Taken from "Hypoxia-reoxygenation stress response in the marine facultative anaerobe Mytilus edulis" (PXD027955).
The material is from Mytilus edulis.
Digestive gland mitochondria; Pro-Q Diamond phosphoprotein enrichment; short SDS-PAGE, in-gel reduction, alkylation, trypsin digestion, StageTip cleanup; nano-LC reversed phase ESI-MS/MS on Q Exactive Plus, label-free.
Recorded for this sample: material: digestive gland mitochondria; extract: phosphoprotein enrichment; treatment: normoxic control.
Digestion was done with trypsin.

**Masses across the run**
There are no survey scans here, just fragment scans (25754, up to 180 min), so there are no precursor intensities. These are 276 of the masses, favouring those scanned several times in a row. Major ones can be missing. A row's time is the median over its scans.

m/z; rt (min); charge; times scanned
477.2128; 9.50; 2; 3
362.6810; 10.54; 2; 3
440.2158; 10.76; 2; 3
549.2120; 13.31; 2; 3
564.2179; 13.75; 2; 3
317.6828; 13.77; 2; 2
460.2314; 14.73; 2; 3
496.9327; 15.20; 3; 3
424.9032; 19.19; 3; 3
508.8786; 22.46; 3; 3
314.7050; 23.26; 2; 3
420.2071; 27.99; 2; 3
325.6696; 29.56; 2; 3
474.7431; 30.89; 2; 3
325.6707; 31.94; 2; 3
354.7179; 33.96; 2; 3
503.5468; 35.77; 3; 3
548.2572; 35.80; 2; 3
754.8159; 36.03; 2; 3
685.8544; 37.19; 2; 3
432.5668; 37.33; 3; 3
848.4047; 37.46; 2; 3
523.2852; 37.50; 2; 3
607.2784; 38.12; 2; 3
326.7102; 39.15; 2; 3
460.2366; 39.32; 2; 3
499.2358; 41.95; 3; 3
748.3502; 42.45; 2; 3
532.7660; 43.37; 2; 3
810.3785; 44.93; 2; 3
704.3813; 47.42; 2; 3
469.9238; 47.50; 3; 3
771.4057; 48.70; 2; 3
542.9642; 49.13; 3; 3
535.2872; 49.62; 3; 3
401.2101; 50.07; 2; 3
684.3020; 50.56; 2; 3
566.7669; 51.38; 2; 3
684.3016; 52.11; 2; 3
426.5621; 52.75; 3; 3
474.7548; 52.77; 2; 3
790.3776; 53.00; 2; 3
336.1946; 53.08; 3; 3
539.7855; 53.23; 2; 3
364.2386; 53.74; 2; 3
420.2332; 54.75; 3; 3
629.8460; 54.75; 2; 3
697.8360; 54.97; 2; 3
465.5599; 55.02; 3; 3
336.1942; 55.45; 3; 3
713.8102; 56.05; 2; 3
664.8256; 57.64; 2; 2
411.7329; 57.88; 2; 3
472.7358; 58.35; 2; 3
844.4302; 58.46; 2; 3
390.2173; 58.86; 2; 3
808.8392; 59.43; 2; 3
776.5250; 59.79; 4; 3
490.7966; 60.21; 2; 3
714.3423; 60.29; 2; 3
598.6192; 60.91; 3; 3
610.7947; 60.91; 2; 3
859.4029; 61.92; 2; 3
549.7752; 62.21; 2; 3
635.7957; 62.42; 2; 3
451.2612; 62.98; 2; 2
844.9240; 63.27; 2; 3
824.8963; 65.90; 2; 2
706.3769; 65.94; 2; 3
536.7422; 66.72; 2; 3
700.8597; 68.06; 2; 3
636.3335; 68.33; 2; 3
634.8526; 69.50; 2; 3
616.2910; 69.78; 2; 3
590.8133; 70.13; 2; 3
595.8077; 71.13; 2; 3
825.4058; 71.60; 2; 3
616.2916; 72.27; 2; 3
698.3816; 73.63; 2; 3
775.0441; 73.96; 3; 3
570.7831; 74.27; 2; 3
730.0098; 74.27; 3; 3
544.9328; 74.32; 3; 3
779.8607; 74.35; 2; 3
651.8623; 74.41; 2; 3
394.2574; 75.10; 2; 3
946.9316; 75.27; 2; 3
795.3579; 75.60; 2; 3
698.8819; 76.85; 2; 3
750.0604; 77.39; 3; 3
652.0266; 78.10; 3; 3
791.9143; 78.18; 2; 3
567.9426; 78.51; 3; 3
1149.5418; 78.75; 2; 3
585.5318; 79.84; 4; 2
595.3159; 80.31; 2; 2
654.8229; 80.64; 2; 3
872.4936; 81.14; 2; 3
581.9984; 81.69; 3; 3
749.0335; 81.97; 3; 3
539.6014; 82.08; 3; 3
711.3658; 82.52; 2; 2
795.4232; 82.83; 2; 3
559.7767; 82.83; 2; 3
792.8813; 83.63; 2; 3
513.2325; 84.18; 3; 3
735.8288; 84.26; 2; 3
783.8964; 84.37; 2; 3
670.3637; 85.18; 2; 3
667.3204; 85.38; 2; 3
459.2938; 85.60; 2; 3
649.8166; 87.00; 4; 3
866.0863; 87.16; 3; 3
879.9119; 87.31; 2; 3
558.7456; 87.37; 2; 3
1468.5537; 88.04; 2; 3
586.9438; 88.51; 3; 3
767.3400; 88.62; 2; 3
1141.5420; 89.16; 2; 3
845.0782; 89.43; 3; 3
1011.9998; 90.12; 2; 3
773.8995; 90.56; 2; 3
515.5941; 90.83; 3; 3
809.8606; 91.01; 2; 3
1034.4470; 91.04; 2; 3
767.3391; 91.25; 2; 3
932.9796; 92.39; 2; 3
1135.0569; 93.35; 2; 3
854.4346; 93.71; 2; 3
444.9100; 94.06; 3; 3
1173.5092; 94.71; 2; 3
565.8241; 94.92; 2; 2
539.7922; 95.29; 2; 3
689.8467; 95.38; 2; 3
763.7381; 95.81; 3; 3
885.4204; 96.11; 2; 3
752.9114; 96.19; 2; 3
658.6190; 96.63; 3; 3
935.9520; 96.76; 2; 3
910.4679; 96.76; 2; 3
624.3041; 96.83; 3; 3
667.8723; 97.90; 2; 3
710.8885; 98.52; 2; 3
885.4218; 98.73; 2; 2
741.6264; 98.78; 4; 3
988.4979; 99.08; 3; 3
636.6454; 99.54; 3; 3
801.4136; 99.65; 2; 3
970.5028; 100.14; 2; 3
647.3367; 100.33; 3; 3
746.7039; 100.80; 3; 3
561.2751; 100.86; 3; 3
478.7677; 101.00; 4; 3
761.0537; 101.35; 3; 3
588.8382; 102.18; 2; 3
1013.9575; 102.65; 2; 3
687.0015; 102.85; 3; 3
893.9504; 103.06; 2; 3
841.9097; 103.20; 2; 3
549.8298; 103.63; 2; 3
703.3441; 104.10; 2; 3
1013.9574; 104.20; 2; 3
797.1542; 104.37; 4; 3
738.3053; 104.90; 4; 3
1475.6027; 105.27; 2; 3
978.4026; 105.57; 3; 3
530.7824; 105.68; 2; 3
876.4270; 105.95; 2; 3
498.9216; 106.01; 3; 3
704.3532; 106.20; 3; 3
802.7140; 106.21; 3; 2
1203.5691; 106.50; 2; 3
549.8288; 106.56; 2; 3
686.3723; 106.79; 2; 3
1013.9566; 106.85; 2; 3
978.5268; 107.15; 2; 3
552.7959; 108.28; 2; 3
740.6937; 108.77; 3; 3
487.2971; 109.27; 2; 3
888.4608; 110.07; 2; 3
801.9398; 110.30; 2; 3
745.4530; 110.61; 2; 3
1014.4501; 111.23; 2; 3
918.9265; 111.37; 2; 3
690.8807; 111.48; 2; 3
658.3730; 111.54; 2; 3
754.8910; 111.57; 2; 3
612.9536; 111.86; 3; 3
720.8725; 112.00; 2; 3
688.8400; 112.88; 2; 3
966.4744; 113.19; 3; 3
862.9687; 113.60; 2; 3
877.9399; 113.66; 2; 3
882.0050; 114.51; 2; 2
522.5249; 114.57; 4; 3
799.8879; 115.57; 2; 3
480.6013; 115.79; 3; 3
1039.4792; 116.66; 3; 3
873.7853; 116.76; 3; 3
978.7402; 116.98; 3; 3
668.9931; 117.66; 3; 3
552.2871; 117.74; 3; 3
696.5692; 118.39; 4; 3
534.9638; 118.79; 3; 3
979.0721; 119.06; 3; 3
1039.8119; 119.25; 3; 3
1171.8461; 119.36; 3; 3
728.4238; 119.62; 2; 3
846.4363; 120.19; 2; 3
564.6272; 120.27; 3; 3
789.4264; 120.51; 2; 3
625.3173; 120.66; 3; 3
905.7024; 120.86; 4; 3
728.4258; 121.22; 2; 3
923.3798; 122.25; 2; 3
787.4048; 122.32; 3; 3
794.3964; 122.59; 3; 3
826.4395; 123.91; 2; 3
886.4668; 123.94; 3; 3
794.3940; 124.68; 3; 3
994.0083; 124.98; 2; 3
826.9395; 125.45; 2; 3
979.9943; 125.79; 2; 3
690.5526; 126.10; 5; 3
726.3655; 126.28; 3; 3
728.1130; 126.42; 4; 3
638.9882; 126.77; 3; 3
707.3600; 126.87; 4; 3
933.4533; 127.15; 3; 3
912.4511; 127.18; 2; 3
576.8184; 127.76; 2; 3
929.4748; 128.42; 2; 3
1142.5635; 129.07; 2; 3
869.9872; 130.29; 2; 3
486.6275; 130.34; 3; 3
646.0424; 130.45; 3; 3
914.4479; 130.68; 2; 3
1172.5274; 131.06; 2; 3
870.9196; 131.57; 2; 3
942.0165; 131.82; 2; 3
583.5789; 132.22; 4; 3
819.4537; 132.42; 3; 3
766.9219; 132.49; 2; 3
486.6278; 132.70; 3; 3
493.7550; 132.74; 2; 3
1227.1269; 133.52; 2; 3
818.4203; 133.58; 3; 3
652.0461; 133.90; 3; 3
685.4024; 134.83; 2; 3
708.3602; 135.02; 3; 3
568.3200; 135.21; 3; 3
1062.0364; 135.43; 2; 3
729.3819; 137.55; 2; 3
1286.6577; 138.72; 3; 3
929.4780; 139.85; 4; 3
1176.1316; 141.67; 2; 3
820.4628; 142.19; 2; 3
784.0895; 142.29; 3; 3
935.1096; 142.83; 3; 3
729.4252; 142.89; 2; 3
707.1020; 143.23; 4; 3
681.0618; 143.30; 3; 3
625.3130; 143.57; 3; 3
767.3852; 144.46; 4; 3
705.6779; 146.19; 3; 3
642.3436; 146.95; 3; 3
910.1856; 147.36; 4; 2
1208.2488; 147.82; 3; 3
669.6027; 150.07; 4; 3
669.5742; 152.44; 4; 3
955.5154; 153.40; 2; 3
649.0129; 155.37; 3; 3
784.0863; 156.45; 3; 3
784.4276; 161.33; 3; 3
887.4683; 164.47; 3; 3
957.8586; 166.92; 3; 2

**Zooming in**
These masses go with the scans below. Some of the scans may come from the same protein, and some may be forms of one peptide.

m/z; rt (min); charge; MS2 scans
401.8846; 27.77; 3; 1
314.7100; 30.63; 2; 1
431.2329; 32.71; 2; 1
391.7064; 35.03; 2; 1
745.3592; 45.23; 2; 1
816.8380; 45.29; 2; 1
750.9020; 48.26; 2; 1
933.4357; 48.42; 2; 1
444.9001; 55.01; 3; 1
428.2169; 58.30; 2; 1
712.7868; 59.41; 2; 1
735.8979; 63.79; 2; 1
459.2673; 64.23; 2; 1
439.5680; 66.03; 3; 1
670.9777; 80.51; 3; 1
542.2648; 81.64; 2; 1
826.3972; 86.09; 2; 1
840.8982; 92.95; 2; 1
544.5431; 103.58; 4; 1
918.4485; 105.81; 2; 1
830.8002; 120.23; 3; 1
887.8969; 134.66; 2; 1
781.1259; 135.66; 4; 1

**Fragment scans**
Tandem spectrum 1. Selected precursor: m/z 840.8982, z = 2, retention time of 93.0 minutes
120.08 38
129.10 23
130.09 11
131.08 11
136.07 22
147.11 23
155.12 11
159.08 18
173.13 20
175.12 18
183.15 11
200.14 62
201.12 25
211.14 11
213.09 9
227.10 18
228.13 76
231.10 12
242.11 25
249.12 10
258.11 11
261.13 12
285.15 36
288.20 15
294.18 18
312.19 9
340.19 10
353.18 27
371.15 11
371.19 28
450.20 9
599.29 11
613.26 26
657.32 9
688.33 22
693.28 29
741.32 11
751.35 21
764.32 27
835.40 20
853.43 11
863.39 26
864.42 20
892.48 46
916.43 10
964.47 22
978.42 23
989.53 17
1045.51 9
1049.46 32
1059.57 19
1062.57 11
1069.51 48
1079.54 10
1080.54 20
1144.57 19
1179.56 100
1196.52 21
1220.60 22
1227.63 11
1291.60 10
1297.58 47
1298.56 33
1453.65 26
Interpreted peaks: y1 +K = 147.11 | y6 = 693.28 | y7 +A = 764.32 | y8 +V = 863.39 | y9 +D = 978.42 | y10 +A = 1049.46 | y11 +F = 1196.52 | y12 +T = 1297.58 | y14 +GV = 1453.65 | b2 +NI = 228.13 | b3 +G = 285.15 | y1-H2O = 129.10 | y1-NH3 = 130.09 | y2-NH3 = 201.12 | a2 = 200.14 | F immonium = 120.08
Assignment: NIGVTFADVAGC[Carbamidomethyl]EEAK
Reliability: secure
Source protein: AFG3 (MEDL_41288, A0A8S3TA38)

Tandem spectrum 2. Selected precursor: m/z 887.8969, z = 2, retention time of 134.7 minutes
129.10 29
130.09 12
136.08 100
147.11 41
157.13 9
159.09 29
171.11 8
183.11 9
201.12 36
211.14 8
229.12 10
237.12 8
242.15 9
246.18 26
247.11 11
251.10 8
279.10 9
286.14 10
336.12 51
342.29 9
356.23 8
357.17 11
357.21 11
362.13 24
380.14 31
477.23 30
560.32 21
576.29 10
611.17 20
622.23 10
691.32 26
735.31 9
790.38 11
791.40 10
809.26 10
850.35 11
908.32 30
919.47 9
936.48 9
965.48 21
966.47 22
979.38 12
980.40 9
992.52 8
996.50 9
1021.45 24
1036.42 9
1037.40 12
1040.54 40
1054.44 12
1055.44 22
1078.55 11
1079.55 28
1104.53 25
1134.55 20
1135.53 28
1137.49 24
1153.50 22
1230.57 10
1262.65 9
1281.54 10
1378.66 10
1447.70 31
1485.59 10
Interpreted peaks: no ion series assigned
Assignment: unassigned

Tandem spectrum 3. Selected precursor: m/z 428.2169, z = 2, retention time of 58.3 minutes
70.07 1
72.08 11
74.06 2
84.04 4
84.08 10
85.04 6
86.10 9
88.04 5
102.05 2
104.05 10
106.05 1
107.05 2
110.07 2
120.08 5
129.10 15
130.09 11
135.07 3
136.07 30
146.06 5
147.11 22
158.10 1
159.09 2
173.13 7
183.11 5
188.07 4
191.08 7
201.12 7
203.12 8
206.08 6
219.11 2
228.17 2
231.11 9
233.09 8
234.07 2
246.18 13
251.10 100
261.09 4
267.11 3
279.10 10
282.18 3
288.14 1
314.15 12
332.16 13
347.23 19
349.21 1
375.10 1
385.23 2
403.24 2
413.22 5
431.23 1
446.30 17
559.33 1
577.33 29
Interpreted peaks: y1 +K = 147.11 | y2 +V = 246.18 | y3 +T = 347.23 | y4 +V = 446.30 | y5 +M = 577.33 | b2 +DY = 279.10 | y1-H2O = 129.10 | y1-NH3 = 130.09 | y2-H2O = 228.17 | y5-H2O = 559.33 | b2-H2O = 261.09 | a1 = 88.04 | a2 = 251.10 | VT-CO internal = 173.13 | VT-H2O internal = 183.11 | VT internal = 201.12 | MV-CO internal = 203.12 | MV internal = 231.11 | MVT-H2O internal = 314.15 | MVT internal = 332.16 | MVTV internal = 431.23 | V immonium = 72.08 | T immonium = 74.06 | K-NH3 immonium = 84.08 | M immonium = 104.05 | Y immonium = 136.07
Assignment: DYMVTVK
Reliability: secure
Source protein: ATP1B (MEDL_63627, A0A8S3V676)

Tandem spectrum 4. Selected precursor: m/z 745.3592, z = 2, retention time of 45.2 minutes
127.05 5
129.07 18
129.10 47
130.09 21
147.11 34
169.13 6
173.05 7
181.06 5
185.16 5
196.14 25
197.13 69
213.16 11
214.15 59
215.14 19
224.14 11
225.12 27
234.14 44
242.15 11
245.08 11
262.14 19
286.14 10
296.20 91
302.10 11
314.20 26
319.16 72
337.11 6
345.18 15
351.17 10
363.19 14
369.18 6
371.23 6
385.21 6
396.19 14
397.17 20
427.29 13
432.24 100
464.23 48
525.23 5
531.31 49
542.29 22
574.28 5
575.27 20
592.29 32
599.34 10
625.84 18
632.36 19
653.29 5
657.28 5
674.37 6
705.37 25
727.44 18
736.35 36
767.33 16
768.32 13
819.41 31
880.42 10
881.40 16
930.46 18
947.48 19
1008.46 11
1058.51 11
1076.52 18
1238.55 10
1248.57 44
Interpreted peaks: y1 +K = 147.11 | y2 +S = 234.14 | y3 +E = 363.19 | y4 +T = 464.23 | y5 +Q = 592.29 | y6 +L = 705.37 | y7 +N = 819.41 | y8 +Q = 947.48 | y9 +E = 1076.52 | y11 +GD = 1248.57 | b2 +QL = 242.15 | y1-H2O = 129.10 | y1-NH3 = 130.09 | y3-H2O = 345.18 | y5-H2O = 574.28 | y5-NH3 = 575.27 | y8-NH3 = 930.46 | y9-H2O = 1058.51 | b2-H2O = 224.14 | b2-NH3 = 225.12 | b4-H2O = 396.19 | b4-NH3 = 397.17 | b5-H2O = 525.23 | b6-H2O = 653.29 | b7-H2O = 767.33 | b7-NH3 = 768.32 | b8-H2O = 880.42 | b8-NH3 = 881.40 | b9-H2O = 1008.46 | b11-H2O = 1238.55 | a2 = 214.15 | prec-H2O²⁺ = 736.35 | GD internal = 173.05 | DE internal = 245.08 | LGD internal = 286.14 | GDE internal = 302.10
Assignment: QLGDEQNLQTESK
Reliability: secure
Source protein: Lysosomal dipeptide transporter MFSD1 (MEDL_63481, A0A8S3V2L0)

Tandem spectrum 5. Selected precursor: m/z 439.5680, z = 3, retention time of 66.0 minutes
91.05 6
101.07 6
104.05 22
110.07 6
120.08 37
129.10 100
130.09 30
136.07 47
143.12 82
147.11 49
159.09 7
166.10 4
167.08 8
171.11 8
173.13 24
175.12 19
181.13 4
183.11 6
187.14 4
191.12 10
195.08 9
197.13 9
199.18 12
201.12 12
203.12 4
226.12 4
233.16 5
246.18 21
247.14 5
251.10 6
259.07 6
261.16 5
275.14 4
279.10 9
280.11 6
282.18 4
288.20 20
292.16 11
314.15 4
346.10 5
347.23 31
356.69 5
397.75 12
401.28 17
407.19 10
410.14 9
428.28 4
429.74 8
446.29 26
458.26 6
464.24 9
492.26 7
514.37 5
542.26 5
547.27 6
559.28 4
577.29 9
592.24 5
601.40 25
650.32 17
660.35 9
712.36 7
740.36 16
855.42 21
Against scan 3, the neutral mass is about 461.26 Da heavier. Shared peaks include that scan's y1, y2, y3 and y4. Moved by the same mass: scan 3's b2 to 740.36 (b6 here).
Interpreted peaks: y1 +K = 147.11 | y2 +V = 246.18 | y3 +T = 347.23 | y4 +V = 446.29 | y7 +DYM = 855.42 | y8²⁺ +K = 492.26 | b2 +GL = 171.11 | b6 = 740.36 | y1-H2O = 129.10 | y1-NH3 = 130.09 | y4-H2O = 428.28 | b5-H2O = 559.28 | b10-NH3²⁺ = 577.29 | a2 = 143.12 | a6 = 712.36 | VT-CO internal = 173.13 | VT-H2O internal = 183.11 | VT internal = 201.12 | DY-CO internal = 251.10 | DY internal = 279.10 | YK internal = 292.16 | YKD internal = 407.19 | DYM internal = 410.14 | M immonium = 104.05 | Y immonium = 136.07
Assignment: GLYKDYMVTVK
Reliability: secure
Source protein: ATP1B (MEDL_63627, A0A8S3V676)

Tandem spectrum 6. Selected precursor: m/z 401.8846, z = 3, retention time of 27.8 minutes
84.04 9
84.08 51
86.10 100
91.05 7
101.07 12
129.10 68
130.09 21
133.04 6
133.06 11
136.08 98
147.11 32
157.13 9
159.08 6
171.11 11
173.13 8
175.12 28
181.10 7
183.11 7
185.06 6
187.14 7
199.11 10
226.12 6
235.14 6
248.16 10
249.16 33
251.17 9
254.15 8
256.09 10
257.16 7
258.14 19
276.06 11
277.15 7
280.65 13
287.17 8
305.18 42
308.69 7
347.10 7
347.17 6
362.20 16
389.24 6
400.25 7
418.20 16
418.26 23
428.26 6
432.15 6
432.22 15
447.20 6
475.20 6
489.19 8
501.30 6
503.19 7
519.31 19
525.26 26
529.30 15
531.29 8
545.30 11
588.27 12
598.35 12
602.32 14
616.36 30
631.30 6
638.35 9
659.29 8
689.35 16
Interpreted peaks: y1 +K = 147.11 | y2 +T = 248.16 | y3 +G = 305.18 | y4 +I = 418.26 | y5 +T = 519.31 | y6 +P = 616.36 | y6²⁺ = 308.69 | b5 = 588.27 | y1-H2O = 129.10 | y1-NH3 = 130.09 | y3-H2O = 287.17 | y4-H2O = 400.25 | y5-H2O = 501.30 | y6-H2O = 598.35 | prec²⁺ = 602.32 | DC[Carbamidomethyl]A internal = 347.10 | KDC[Carbamidomethyl]A internal = 475.20 | K-NH3 immonium = 84.08 | L/I immonium = 86.10 | C(cam) immonium = 133.04
Assignment: LKDC[Carbamidomethyl]APTIGTK
Reliability: secure
Source protein: ATP1B (MEDL_63627, A0A8S3V676)

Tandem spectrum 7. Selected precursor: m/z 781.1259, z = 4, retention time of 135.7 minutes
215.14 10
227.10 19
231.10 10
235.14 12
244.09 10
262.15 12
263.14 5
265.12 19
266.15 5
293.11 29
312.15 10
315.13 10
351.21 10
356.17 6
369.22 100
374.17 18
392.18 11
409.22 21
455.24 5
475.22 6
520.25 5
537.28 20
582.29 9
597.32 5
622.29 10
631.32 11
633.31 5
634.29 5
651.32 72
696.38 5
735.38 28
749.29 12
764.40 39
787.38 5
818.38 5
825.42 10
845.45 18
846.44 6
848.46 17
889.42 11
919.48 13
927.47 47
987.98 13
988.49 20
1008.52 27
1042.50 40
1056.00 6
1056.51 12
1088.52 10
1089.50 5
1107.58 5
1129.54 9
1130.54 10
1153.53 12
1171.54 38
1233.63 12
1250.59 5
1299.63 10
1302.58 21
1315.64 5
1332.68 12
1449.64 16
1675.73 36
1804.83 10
Interpreted peaks: no ion series assigned
Assignment: no peptide assigned

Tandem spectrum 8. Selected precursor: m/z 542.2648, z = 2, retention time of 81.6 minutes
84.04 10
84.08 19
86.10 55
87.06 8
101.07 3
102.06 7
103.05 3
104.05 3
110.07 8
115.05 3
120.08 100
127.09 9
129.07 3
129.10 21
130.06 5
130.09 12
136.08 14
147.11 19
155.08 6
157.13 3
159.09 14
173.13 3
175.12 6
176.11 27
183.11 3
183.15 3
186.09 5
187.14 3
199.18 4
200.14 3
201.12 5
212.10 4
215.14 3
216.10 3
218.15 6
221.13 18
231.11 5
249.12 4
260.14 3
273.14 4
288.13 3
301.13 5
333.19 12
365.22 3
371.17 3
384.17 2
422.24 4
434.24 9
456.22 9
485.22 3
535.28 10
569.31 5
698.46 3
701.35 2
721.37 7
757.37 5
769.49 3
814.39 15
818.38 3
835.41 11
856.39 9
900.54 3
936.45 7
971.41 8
Interpreted peaks: y1 +K = 147.11 | y2 +A = 218.15 | y3 +F = 365.22 | y4 +G = 422.24 | y5 +F = 569.31 | y7 +GM = 757.37 | y8 +G = 814.39 | y9²⁺ +P = 456.22 | b2 +GG = 115.05 | y1-H2O = 129.10 | y1-NH3 = 130.09 | y2-H2O = 200.14 | y2-NH3 = 201.12 | a2 = 87.06 | GGP internal = 212.10 | K-NH3 immonium = 84.08 | M immonium = 104.05 | F immonium = 120.08
Assignment: GGGPGGMFGFAK picked at isotope +1
Reliability: probable
Source protein: AFG3 (MEDL_41288, A0A8S3TA38)

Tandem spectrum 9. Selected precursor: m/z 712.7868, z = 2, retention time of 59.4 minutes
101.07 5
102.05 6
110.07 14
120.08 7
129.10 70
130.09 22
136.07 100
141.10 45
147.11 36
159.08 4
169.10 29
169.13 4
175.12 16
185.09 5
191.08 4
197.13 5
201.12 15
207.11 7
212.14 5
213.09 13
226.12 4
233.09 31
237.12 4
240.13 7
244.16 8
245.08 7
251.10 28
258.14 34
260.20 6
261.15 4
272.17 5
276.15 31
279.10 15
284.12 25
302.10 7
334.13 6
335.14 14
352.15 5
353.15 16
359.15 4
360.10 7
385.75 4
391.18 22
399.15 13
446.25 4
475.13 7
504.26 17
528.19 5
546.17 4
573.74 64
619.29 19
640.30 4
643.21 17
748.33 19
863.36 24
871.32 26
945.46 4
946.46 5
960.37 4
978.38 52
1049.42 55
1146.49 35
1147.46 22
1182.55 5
Interpreted peaks: y1 +K = 147.11 | y2 +E = 276.15 | y3 +D = 391.18 | y4 +L = 504.26 | y5 +D = 619.29 | y6 +E = 748.33 | y7 +D = 863.36 | y8 +D = 978.38 | y9 +A = 1049.42 | y10 +P = 1146.49 | y10²⁺ = 573.74 | b2 +YD = 279.10 | y1-H2O = 129.10 | y1-NH3 = 130.09 | y2-H2O = 258.14 | y8-H2O = 960.37 | a2 = 251.10 | PA-CO internal = 141.10 | PA internal = 169.10 | DP-CO internal = 185.09 | DP internal = 213.09 | DE internal = 245.08 | DPA internal = 284.12 | ADD internal = 302.10 | DDE internal = 360.10 | DPAD internal = 399.15 | DDED internal = 475.13 | PADDE internal = 528.19 | PADDED internal = 643.21 | E immonium = 102.05 | Y immonium = 136.07
Assignment: YDPADDEDLDEK
Reliability: secure
Source protein: PRKAR (MEDL_1603, A0A8S3PWV4)

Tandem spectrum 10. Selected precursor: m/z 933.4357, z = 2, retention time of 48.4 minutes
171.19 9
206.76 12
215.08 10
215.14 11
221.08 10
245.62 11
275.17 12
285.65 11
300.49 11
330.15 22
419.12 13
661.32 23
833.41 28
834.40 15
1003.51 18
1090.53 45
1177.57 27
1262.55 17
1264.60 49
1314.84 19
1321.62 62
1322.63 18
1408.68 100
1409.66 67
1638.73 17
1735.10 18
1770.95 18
Interpreted peaks: y6 = 661.32 | y8 +TA = 833.41 | y10 +AV = 1003.51 | y11 +S = 1090.53 | y12 +S = 1177.57 | y13 +S = 1264.60 | y14 +G = 1321.62 | y15 +S = 1408.68 | b3 +MPT = 330.15
Assignment: MPTQSGSSSAVTAATENAR
Reliability: secure
Source protein: Uncharacterized protein (MEDL_49841, A0A8S3TUS9)

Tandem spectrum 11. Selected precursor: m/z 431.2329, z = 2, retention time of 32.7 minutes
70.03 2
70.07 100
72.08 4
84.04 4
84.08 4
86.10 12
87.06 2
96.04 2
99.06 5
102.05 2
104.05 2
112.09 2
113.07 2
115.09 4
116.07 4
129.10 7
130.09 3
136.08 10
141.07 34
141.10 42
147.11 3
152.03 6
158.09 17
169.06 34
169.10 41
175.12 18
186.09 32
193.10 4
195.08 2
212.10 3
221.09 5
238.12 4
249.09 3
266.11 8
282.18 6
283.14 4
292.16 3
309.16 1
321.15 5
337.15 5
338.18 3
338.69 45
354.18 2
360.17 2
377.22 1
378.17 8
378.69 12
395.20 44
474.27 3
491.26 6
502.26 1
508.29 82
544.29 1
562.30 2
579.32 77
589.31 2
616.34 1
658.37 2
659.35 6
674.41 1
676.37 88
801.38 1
Interpreted peaks: y1 +R = 175.12 | y2 +Y = 338.18 | y3 +G = 395.20 | y4 +L = 508.29 | y5 +A = 579.32 | y6 +P = 676.37 | y6²⁺ = 338.69 | b2 +AN = 186.09 | b3 +P = 283.14 | b4 +A = 354.18 | y2-NH3 = 321.15 | y3-NH3 = 378.17 | y4-NH3 = 491.26 | y5-NH3 = 562.30 | y6-NH3 = 659.35 | b2-NH3 = 169.06 | b3-NH3 = 266.11 | b4-NH3 = 337.15 | a2 = 158.09 | PA-CO internal = 141.10 | PA internal = 169.10 | GY-CO internal = 193.10 | NP internal = 212.10 | GY internal = 221.09 | PAL internal = 282.18 | PALGY internal = 502.26 | P immonium = 70.07 | L/I immonium = 86.10 | N immonium = 87.06 | R-NH3 immonium = 112.09 | Y immonium = 136.08
Assignment: ANPALGYR
Reliability: secure
Source protein: ATP1B (MEDL_63627, A0A8S3V676)

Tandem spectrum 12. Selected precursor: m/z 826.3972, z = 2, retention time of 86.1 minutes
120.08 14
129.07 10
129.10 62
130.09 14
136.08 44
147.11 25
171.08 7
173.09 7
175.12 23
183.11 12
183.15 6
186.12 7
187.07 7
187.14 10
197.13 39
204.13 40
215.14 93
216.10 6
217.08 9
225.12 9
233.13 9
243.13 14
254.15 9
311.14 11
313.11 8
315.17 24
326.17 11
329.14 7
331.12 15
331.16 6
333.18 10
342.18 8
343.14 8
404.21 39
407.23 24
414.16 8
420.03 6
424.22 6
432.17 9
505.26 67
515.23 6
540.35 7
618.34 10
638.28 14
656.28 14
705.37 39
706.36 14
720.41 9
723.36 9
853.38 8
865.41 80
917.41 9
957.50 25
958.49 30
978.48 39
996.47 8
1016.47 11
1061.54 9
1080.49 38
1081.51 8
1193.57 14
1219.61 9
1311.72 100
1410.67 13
Interpreted peaks: y1 +K = 147.11 | y2 +G = 204.13 | y3 +E = 333.18 | y4 +A = 404.21 | y5 +T = 505.26 | y6 +I = 618.34 | y7 +S = 705.37 | y8 +C[Carbamidomethyl] = 865.41 | y9 +L = 978.48 | y11 +NT = 1193.57 | b2 +EL = 243.13 | y1-H2O = 129.10 | y1-NH3 = 130.09 | y2-H2O = 186.12 | y3-H2O = 315.17 | y10-H2O = 1061.54 | b2-H2O = 225.12 | b3-H2O = 326.17 | b6-H2O = 656.28 | a2 = 215.14 | TA internal = 173.09 | EG internal = 187.07 | NT internal = 216.10 | TD internal = 217.08 | TDN-H2O internal = 313.11 | TDN internal = 331.12 | TDNT internal = 432.17
Assignment: ELTDNTLC[Carbamidomethyl]SITAEGK
Reliability: secure
Source protein: Carbonic anhydrase (MEDL_57144, A0A8S3URW3)

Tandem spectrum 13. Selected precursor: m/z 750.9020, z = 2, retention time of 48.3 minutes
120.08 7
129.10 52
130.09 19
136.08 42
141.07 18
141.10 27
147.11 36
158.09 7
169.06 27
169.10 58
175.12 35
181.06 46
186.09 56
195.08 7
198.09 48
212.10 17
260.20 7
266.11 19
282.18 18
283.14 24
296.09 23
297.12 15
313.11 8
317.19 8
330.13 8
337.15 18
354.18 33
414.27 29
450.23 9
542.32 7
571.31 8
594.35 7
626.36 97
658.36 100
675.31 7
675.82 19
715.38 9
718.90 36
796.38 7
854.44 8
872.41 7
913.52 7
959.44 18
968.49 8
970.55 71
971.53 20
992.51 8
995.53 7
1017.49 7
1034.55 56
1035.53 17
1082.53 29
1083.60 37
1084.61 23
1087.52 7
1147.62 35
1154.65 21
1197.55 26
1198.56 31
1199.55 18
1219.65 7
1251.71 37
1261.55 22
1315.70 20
Relative to scan 11, this peptide measures about 639.34 Da heavier. Recurring here: that scan's b2, b3 and b4. Moved by the same mass: scan 11's y3 to 1034.55 (y9 here), y4 to 1147.62 (y10 here), y6 to 1315.70 (y12 here).
Interpreted peaks: y1 +K = 147.11 | y2 +L = 260.20 | y4 +PG = 414.27 | y6 +PM[Oxidation] = 658.36 | y9 +GYR = 1034.55 | y10 +L = 1147.62 | y12 +PA = 1315.70 | y13²⁺ +N = 715.38 | b2 +AN = 186.09 | b3 +P = 283.14 | b4 +A = 354.18 | b10 = 1087.52 | y1-H2O = 129.10 | y1-NH3 = 130.09 | y8-CH4SO = 913.52 | y9-CH4SO = 970.55 | y12-CH4SO = 1251.71 | b2-NH3 = 169.06 | b3-NH3 = 266.11 | b4-NH3 = 337.15 | b5-NH3 = 450.23 | a2 = 158.09 | prec-CH4SO²⁺ = 718.90 | PAL internal = 282.18 | Y immonium = 136.08
Assignment: ANPALGYRPM[Oxidation]PGLK
Reliability: secure
Source protein: ATP1B (MEDL_63627, A0A8S3V676)

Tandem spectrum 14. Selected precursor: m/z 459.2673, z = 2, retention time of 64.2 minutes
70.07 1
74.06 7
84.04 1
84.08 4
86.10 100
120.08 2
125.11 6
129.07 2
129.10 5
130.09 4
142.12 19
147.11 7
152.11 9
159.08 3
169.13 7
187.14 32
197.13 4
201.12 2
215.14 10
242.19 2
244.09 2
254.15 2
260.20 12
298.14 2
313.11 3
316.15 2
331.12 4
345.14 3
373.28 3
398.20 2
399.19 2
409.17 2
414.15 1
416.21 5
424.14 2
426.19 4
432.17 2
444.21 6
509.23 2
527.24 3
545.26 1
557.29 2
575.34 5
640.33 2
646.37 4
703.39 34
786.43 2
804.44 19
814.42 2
Interpreted peaks: y1 +K = 147.11 | y2 +L = 260.20 | y3 +L = 373.28 | y5 +DS = 575.34 | y6 +A = 646.37 | y7 +G = 703.39 | y8 +T = 804.44 | b2 +LT = 215.14 | b6 = 545.26 | y1-H2O = 129.10 | y1-NH3 = 130.09 | y2-H2O = 242.19 | y8-H2O = 786.43 | b2-H2O = 197.13 | b3-H2O = 254.15 | b6-H2O = 527.24 | b7-H2O = 640.33 | a2 = 187.14 | GA internal = 129.07 | TG internal = 159.08 | SL internal = 201.12 | GAD internal = 244.09 | DSL-H2O internal = 298.14 | DSL internal = 316.15 | GADS internal = 331.12 | TGAD internal = 345.14 | T immonium = 74.06 | K-NH3 immonium = 84.08 | L/I immonium = 86.10
Assignment: LTGADSLLK
Reliability: secure
Source protein: ATP1B (MEDL_63627, A0A8S3V676)

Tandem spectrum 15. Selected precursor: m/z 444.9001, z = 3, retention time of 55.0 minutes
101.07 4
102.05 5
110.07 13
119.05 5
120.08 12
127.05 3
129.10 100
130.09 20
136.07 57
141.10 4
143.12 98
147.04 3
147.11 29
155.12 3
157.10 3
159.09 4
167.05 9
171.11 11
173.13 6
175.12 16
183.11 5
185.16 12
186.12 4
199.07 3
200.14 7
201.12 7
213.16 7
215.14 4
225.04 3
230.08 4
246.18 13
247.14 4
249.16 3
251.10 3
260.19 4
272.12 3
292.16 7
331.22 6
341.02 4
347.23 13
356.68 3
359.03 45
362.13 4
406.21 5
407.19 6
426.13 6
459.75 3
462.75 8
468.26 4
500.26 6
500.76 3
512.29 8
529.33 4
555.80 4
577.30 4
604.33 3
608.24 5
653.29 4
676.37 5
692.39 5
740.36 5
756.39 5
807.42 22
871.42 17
Against scan 5, the neutral mass is about 16.00 Da heavier. The peaks in common include scan 5's b2, b6, y1, y2 and y3. Moved by the same mass, divided by the ion's charge: scan 5's y7 to 871.42, y8²⁺ to 500.26.
Interpreted peaks: y1 +K = 147.11 | y2 +V = 246.18 | y3 +T = 347.23 | y6 +YM[Oxidation]V = 756.39 | y7 +D = 871.42 | y8²⁺ +K = 500.26 | b2 +GL = 171.11 | b5 +YKD = 577.30 | b6 +Y = 740.36 | y1-H2O = 129.10 | y1-NH3 = 130.09 | y4-NH3²⁺ = 215.14 | y5-CH4SO = 529.33 | y6-CH4SO = 692.39 | y7-CH4SO = 807.42 | y8-CH4SO²⁺ = 468.26 | a2 = 143.12 | YKD internal = 407.19 | DYM[Oxidation] internal = 426.13 | Y immonium = 136.07
Assignment: GLYKDYM[Oxidation]VTVK
Reliability: secure
Source protein: ATP1B (MEDL_63627, A0A8S3V676)

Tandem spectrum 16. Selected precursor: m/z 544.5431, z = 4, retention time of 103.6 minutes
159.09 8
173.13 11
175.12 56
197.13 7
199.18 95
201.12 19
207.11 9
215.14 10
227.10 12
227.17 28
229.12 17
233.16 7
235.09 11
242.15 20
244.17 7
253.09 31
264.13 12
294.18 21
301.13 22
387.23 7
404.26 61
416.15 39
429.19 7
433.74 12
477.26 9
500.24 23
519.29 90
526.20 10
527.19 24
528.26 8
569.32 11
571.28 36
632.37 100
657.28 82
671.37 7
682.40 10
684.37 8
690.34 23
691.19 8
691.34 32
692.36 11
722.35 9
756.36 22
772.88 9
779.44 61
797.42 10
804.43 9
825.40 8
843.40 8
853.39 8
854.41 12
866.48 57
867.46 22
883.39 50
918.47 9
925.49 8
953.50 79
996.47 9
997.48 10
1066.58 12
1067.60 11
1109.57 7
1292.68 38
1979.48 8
Interpreted peaks: y1 +R = 175.12 | y3 +TK = 404.26 | y4 +D = 519.29 | y5 +L = 632.37 | y6 +F = 779.44 | y7 +S = 866.48 | y7²⁺ = 433.74 | y8 +S = 953.50 | y8²⁺ = 477.26 | y9 +L = 1066.58 | y11 +PE = 1292.68 | y13²⁺ +HD = 772.88 | y14²⁺ +Y = 854.41 | b2 +LL = 227.17 | b9 = 1109.57 | y3-NH3 = 387.23 | b12-NH3²⁺ = 690.34 | a2 = 199.18 | LS-CO internal = 173.13 | LS internal = 201.12 | PE internal = 227.10 | LD internal = 229.12 | LQ internal = 242.15 | HD internal = 253.09 | YH internal = 301.13 | YHD internal = 416.15 | QYH internal = 429.19
Assignment: LLLQYHDPELSSFLDTKR
Reliability: secure
Source protein: TBC1D23 (MEDL_9533, A0A8S3QCV9)

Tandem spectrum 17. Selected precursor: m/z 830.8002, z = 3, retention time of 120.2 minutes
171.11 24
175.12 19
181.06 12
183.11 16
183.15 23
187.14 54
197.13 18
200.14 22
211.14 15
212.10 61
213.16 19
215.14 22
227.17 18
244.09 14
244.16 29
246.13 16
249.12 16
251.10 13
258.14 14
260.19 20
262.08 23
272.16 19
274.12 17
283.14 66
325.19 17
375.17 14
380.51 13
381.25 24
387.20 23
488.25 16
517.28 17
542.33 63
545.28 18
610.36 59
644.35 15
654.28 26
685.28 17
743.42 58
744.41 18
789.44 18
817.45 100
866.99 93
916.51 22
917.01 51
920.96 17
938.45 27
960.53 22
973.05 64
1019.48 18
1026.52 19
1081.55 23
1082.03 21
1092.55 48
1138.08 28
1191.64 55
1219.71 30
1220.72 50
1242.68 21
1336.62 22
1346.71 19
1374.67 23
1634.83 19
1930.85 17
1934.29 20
Interpreted peaks: no ion series assigned
Assignment: no reliable match

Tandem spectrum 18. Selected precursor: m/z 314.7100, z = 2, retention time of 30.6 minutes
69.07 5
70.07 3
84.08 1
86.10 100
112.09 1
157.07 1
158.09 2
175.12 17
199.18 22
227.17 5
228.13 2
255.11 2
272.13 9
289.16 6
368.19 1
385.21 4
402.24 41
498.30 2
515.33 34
Interpreted peaks: no ion series assigned
Assignment: unknown

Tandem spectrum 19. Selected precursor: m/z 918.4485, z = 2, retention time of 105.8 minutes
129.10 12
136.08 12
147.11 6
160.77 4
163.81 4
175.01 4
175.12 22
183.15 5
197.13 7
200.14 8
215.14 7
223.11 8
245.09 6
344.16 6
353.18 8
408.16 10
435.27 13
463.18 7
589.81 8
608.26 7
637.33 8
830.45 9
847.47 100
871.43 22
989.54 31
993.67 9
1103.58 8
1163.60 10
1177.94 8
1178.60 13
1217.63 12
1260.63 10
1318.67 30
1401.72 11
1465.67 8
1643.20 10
Interpreted peaks: y1 +R = 175.12 | y3 +IF = 435.27 | y5 +SD = 637.33 | y7 +PL = 847.47 | y9 +AA = 989.54 | y10 +N = 1103.58 | y11 +N = 1217.63 | y12 +T = 1318.67 | y13-CH4SO = 1401.72 | b3-H2O = 353.18 | a2 = 215.14
Assignment: EIQM[Oxidation]TNNAAPLSDIFR
Reliability: secure
Source protein: Uncharacterized protein (MEDL_49841, A0A8S3TUS9)

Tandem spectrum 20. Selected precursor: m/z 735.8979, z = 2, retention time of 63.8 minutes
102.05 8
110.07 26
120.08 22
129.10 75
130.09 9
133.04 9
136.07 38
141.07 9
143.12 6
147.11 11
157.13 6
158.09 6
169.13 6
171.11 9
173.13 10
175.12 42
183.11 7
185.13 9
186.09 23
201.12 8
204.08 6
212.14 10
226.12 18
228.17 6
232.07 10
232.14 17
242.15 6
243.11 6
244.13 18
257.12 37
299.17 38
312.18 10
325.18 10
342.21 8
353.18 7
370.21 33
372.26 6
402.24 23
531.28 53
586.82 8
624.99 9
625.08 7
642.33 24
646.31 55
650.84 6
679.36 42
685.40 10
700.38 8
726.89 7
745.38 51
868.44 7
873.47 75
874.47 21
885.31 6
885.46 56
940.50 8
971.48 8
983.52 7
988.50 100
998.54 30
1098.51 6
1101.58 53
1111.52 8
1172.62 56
Interpreted peaks: y1 +R = 175.12 | y2 +G = 232.14 | y4 +AV = 402.24 | y5 +E = 531.28 | y6 +D = 646.31 | y7 +V = 745.38 | y8 +K = 873.47 | y9 +D = 988.50 | y10 +L = 1101.58 | y11 +A = 1172.62 | y11²⁺ = 586.82 | y12²⁺ +Q = 650.84 | y13²⁺ +G = 679.36 | b2 +IG = 171.11 | b3 +Q = 299.17 | b4 +A = 370.21 | b9 = 940.50 | y1-NH3 = 158.09 | y9-NH3 = 971.48 | y12-NH3²⁺ = 642.33 | b4-NH3 = 353.18 | a2 = 143.12 | a4 = 342.21 | prec-H2O²⁺ = 726.89 | AL-CO internal = 157.13 | AL internal = 185.13 | GQ internal = 186.09 | KV internal = 228.17 | DK internal = 244.13 | GQA internal = 257.12 | E immonium = 102.05
Assignment: IGQALDKVDEAVGR
Reliability: secure
Source protein: ENPP1_3 (MEDL_11298, A0A8S3QI48)

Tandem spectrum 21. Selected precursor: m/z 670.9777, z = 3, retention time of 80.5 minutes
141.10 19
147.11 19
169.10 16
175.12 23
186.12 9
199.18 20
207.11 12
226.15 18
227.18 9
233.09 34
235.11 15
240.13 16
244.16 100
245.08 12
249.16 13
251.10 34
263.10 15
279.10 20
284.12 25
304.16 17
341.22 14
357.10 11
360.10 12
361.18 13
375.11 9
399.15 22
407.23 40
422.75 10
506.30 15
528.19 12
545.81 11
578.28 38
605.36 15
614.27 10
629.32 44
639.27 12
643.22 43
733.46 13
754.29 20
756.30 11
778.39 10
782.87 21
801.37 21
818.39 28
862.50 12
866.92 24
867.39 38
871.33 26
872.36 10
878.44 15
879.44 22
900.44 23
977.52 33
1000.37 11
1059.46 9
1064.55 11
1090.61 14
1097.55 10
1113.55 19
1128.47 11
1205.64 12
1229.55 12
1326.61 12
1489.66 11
Against scan 9, the neutral mass is about 586.35 Da heavier. Recurring here: scan 9's b2 and y1. Shifted by that mass, divided by the ion's charge: scan 9's y2 to 862.50 (y7 here), y3 to 977.52 (y8 here), y4 to 1090.61 (y9 here), y5 to 1205.64 (y10 here), y10²⁺ to 866.92 (y15²⁺ here).
Interpreted peaks: y1 +K = 147.11 | y2 +P = 244.16 | y3 +Y = 407.23 | y4 +V = 506.30 | y5 +V = 605.36 | y6 +K = 733.46 | y7 +E = 862.50 | y8 +D = 977.52 | y9 +L = 1090.61 | y9²⁺ = 545.81 | y10 +D = 1205.64 | y13²⁺ +DDE = 782.87 | y14²⁺ +A = 818.39 | y15²⁺ +P = 866.92 | y15³⁺ = 578.28 | b2 +YD = 279.10 | y2-H2O = 226.15 | y7-H2O²⁺ = 422.75 | a2 = 251.10 | DPA internal = 284.12 | DDE internal = 360.10 | DPAD internal = 399.15 | PADDE internal = 528.19 | PADDED internal = 643.22
Assignment: YDPADDEDLDEKVVYPK
Reliability: secure
Source protein: PRKAR (MEDL_1603, A0A8S3PWV4)

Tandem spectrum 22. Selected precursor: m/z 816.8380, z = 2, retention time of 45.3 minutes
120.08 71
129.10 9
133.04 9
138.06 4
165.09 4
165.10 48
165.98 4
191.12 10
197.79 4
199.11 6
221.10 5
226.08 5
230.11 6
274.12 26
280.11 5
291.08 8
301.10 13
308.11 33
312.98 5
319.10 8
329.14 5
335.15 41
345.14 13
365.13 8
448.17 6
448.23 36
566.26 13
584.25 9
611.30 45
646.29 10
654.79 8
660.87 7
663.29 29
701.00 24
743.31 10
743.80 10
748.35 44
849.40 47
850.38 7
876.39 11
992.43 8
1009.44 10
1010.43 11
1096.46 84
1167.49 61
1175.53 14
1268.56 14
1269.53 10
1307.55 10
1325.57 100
Interpreted peaks: no ion series assigned
Assignment: none found

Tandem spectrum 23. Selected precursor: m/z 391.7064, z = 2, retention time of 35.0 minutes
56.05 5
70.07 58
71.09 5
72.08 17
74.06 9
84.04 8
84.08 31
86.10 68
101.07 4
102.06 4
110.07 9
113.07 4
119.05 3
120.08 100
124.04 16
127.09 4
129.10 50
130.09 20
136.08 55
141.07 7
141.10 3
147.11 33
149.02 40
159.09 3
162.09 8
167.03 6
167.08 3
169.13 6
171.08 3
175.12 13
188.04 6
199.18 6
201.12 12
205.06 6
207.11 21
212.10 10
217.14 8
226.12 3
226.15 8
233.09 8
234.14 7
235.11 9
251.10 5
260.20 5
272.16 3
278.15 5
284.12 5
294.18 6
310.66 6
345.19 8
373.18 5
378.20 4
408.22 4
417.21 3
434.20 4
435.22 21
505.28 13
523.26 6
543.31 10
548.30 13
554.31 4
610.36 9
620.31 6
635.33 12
Interpreted peaks: y1 +K = 147.11 | y2 +S = 234.14 | y4 +GS = 378.20 | y5 +G = 435.22 | y6 +I = 548.30 | y7 +S = 635.33 | b2 +FS = 235.11 | y1-H2O = 129.10 | y1-NH3 = 130.09 | y5-H2O = 417.21 | a2 = 207.11 | K-NH3 immonium = 84.08 | L/I immonium = 86.10 | F immonium = 120.08
Assignment: FSIGGSSK
Reliability: secure
Source protein: ENPP1_3 (MEDL_11298, A0A8S3QI48)

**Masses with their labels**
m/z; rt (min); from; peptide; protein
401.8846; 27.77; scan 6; LKDC[Carbamidomethyl]APTIGTK; ATP1B (A0A8S3V676)
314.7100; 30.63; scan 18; unassigned; -
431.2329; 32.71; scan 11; ANPALGYR; ATP1B (A0A8S3V676)
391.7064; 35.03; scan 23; FSIGGSSK; ENPP1_3 (A0A8S3QI48)
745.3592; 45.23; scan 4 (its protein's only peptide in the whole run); QLGDEQNLQTESK; Lysosomal dipeptide transporter MFSD1 (A0A8S3V2L0) (rests on one peptide)
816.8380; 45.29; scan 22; unassigned; -
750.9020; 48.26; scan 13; ANPALGYRPM[Oxidation]PGLK; ATP1B (A0A8S3V676)
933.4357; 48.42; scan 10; MPTQSGSSSAVTAATENAR; Uncharacterized protein (A0A8S3TUS9)
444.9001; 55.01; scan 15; GLYKDYM[Oxidation]VTVK; ATP1B (A0A8S3V676)
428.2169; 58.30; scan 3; DYMVTVK; ATP1B (A0A8S3V676)
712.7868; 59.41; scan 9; YDPADDEDLDEK; PRKAR (A0A8S3PWV4)
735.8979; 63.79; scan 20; IGQALDKVDEAVGR; ENPP1_3 (A0A8S3QI48)
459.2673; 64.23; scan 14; LTGADSLLK; ATP1B (A0A8S3V676)
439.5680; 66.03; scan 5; GLYKDYMVTVK; ATP1B (A0A8S3V676)
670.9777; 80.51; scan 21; YDPADDEDLDEKVVYPK; PRKAR (A0A8S3PWV4)
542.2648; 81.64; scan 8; GGGPGGMFGFAK picked at isotope +1; AFG3 (A0A8S3TA38)
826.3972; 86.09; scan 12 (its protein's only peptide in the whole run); ELTDNTLC[Carbamidomethyl]SITAEGK; Carbonic anhydrase (A0A8S3URW3) (rests on one peptide)
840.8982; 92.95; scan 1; NIGVTFADVAGC[Carbamidomethyl]EEAK; AFG3 (A0A8S3TA38)
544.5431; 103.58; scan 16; LLLQYHDPELSSFLDTKR; TBC1D23 (A0A8S3QCV9)
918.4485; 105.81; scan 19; EIQM[Oxidation]TNNAAPLSDIFR; Uncharacterized protein (A0A8S3TUS9)
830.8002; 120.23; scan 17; unassigned; -
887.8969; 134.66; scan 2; unassigned; -
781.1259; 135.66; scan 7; unassigned; -

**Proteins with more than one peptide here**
- Scans 1 and 8: 2 peptides of AFG3 (MEDL_41288, A0A8S3TA38). These scans cover residues 1528-1539 and 1548-1563 of its 1880 residues.
- Scans 3, 5, 6, 11, 13, 14 and 15: 6 peptides of ATP1B (MEDL_63627, A0A8S3V676). These scans cover residues 72-94, 154-164 and 205-215 of its 226 residues.
- Scans 9 and 21: 2 peptides of PRKAR (MEDL_1603, A0A8S3PWV4). These scans cover residues 177-193 of its 998 residues.
- Scans 10 and 19: 2 peptides of Uncharacterized protein (MEDL_49841, A0A8S3TUS9). These scans cover residues 435-453 and 556-571 of its 703 residues.
- Scans 20 and 23: 2 peptides of ENPP1_3 (MEDL_11298, A0A8S3QI48). These scans cover residues 144-151 and 1632-1645 of its 2669 residues.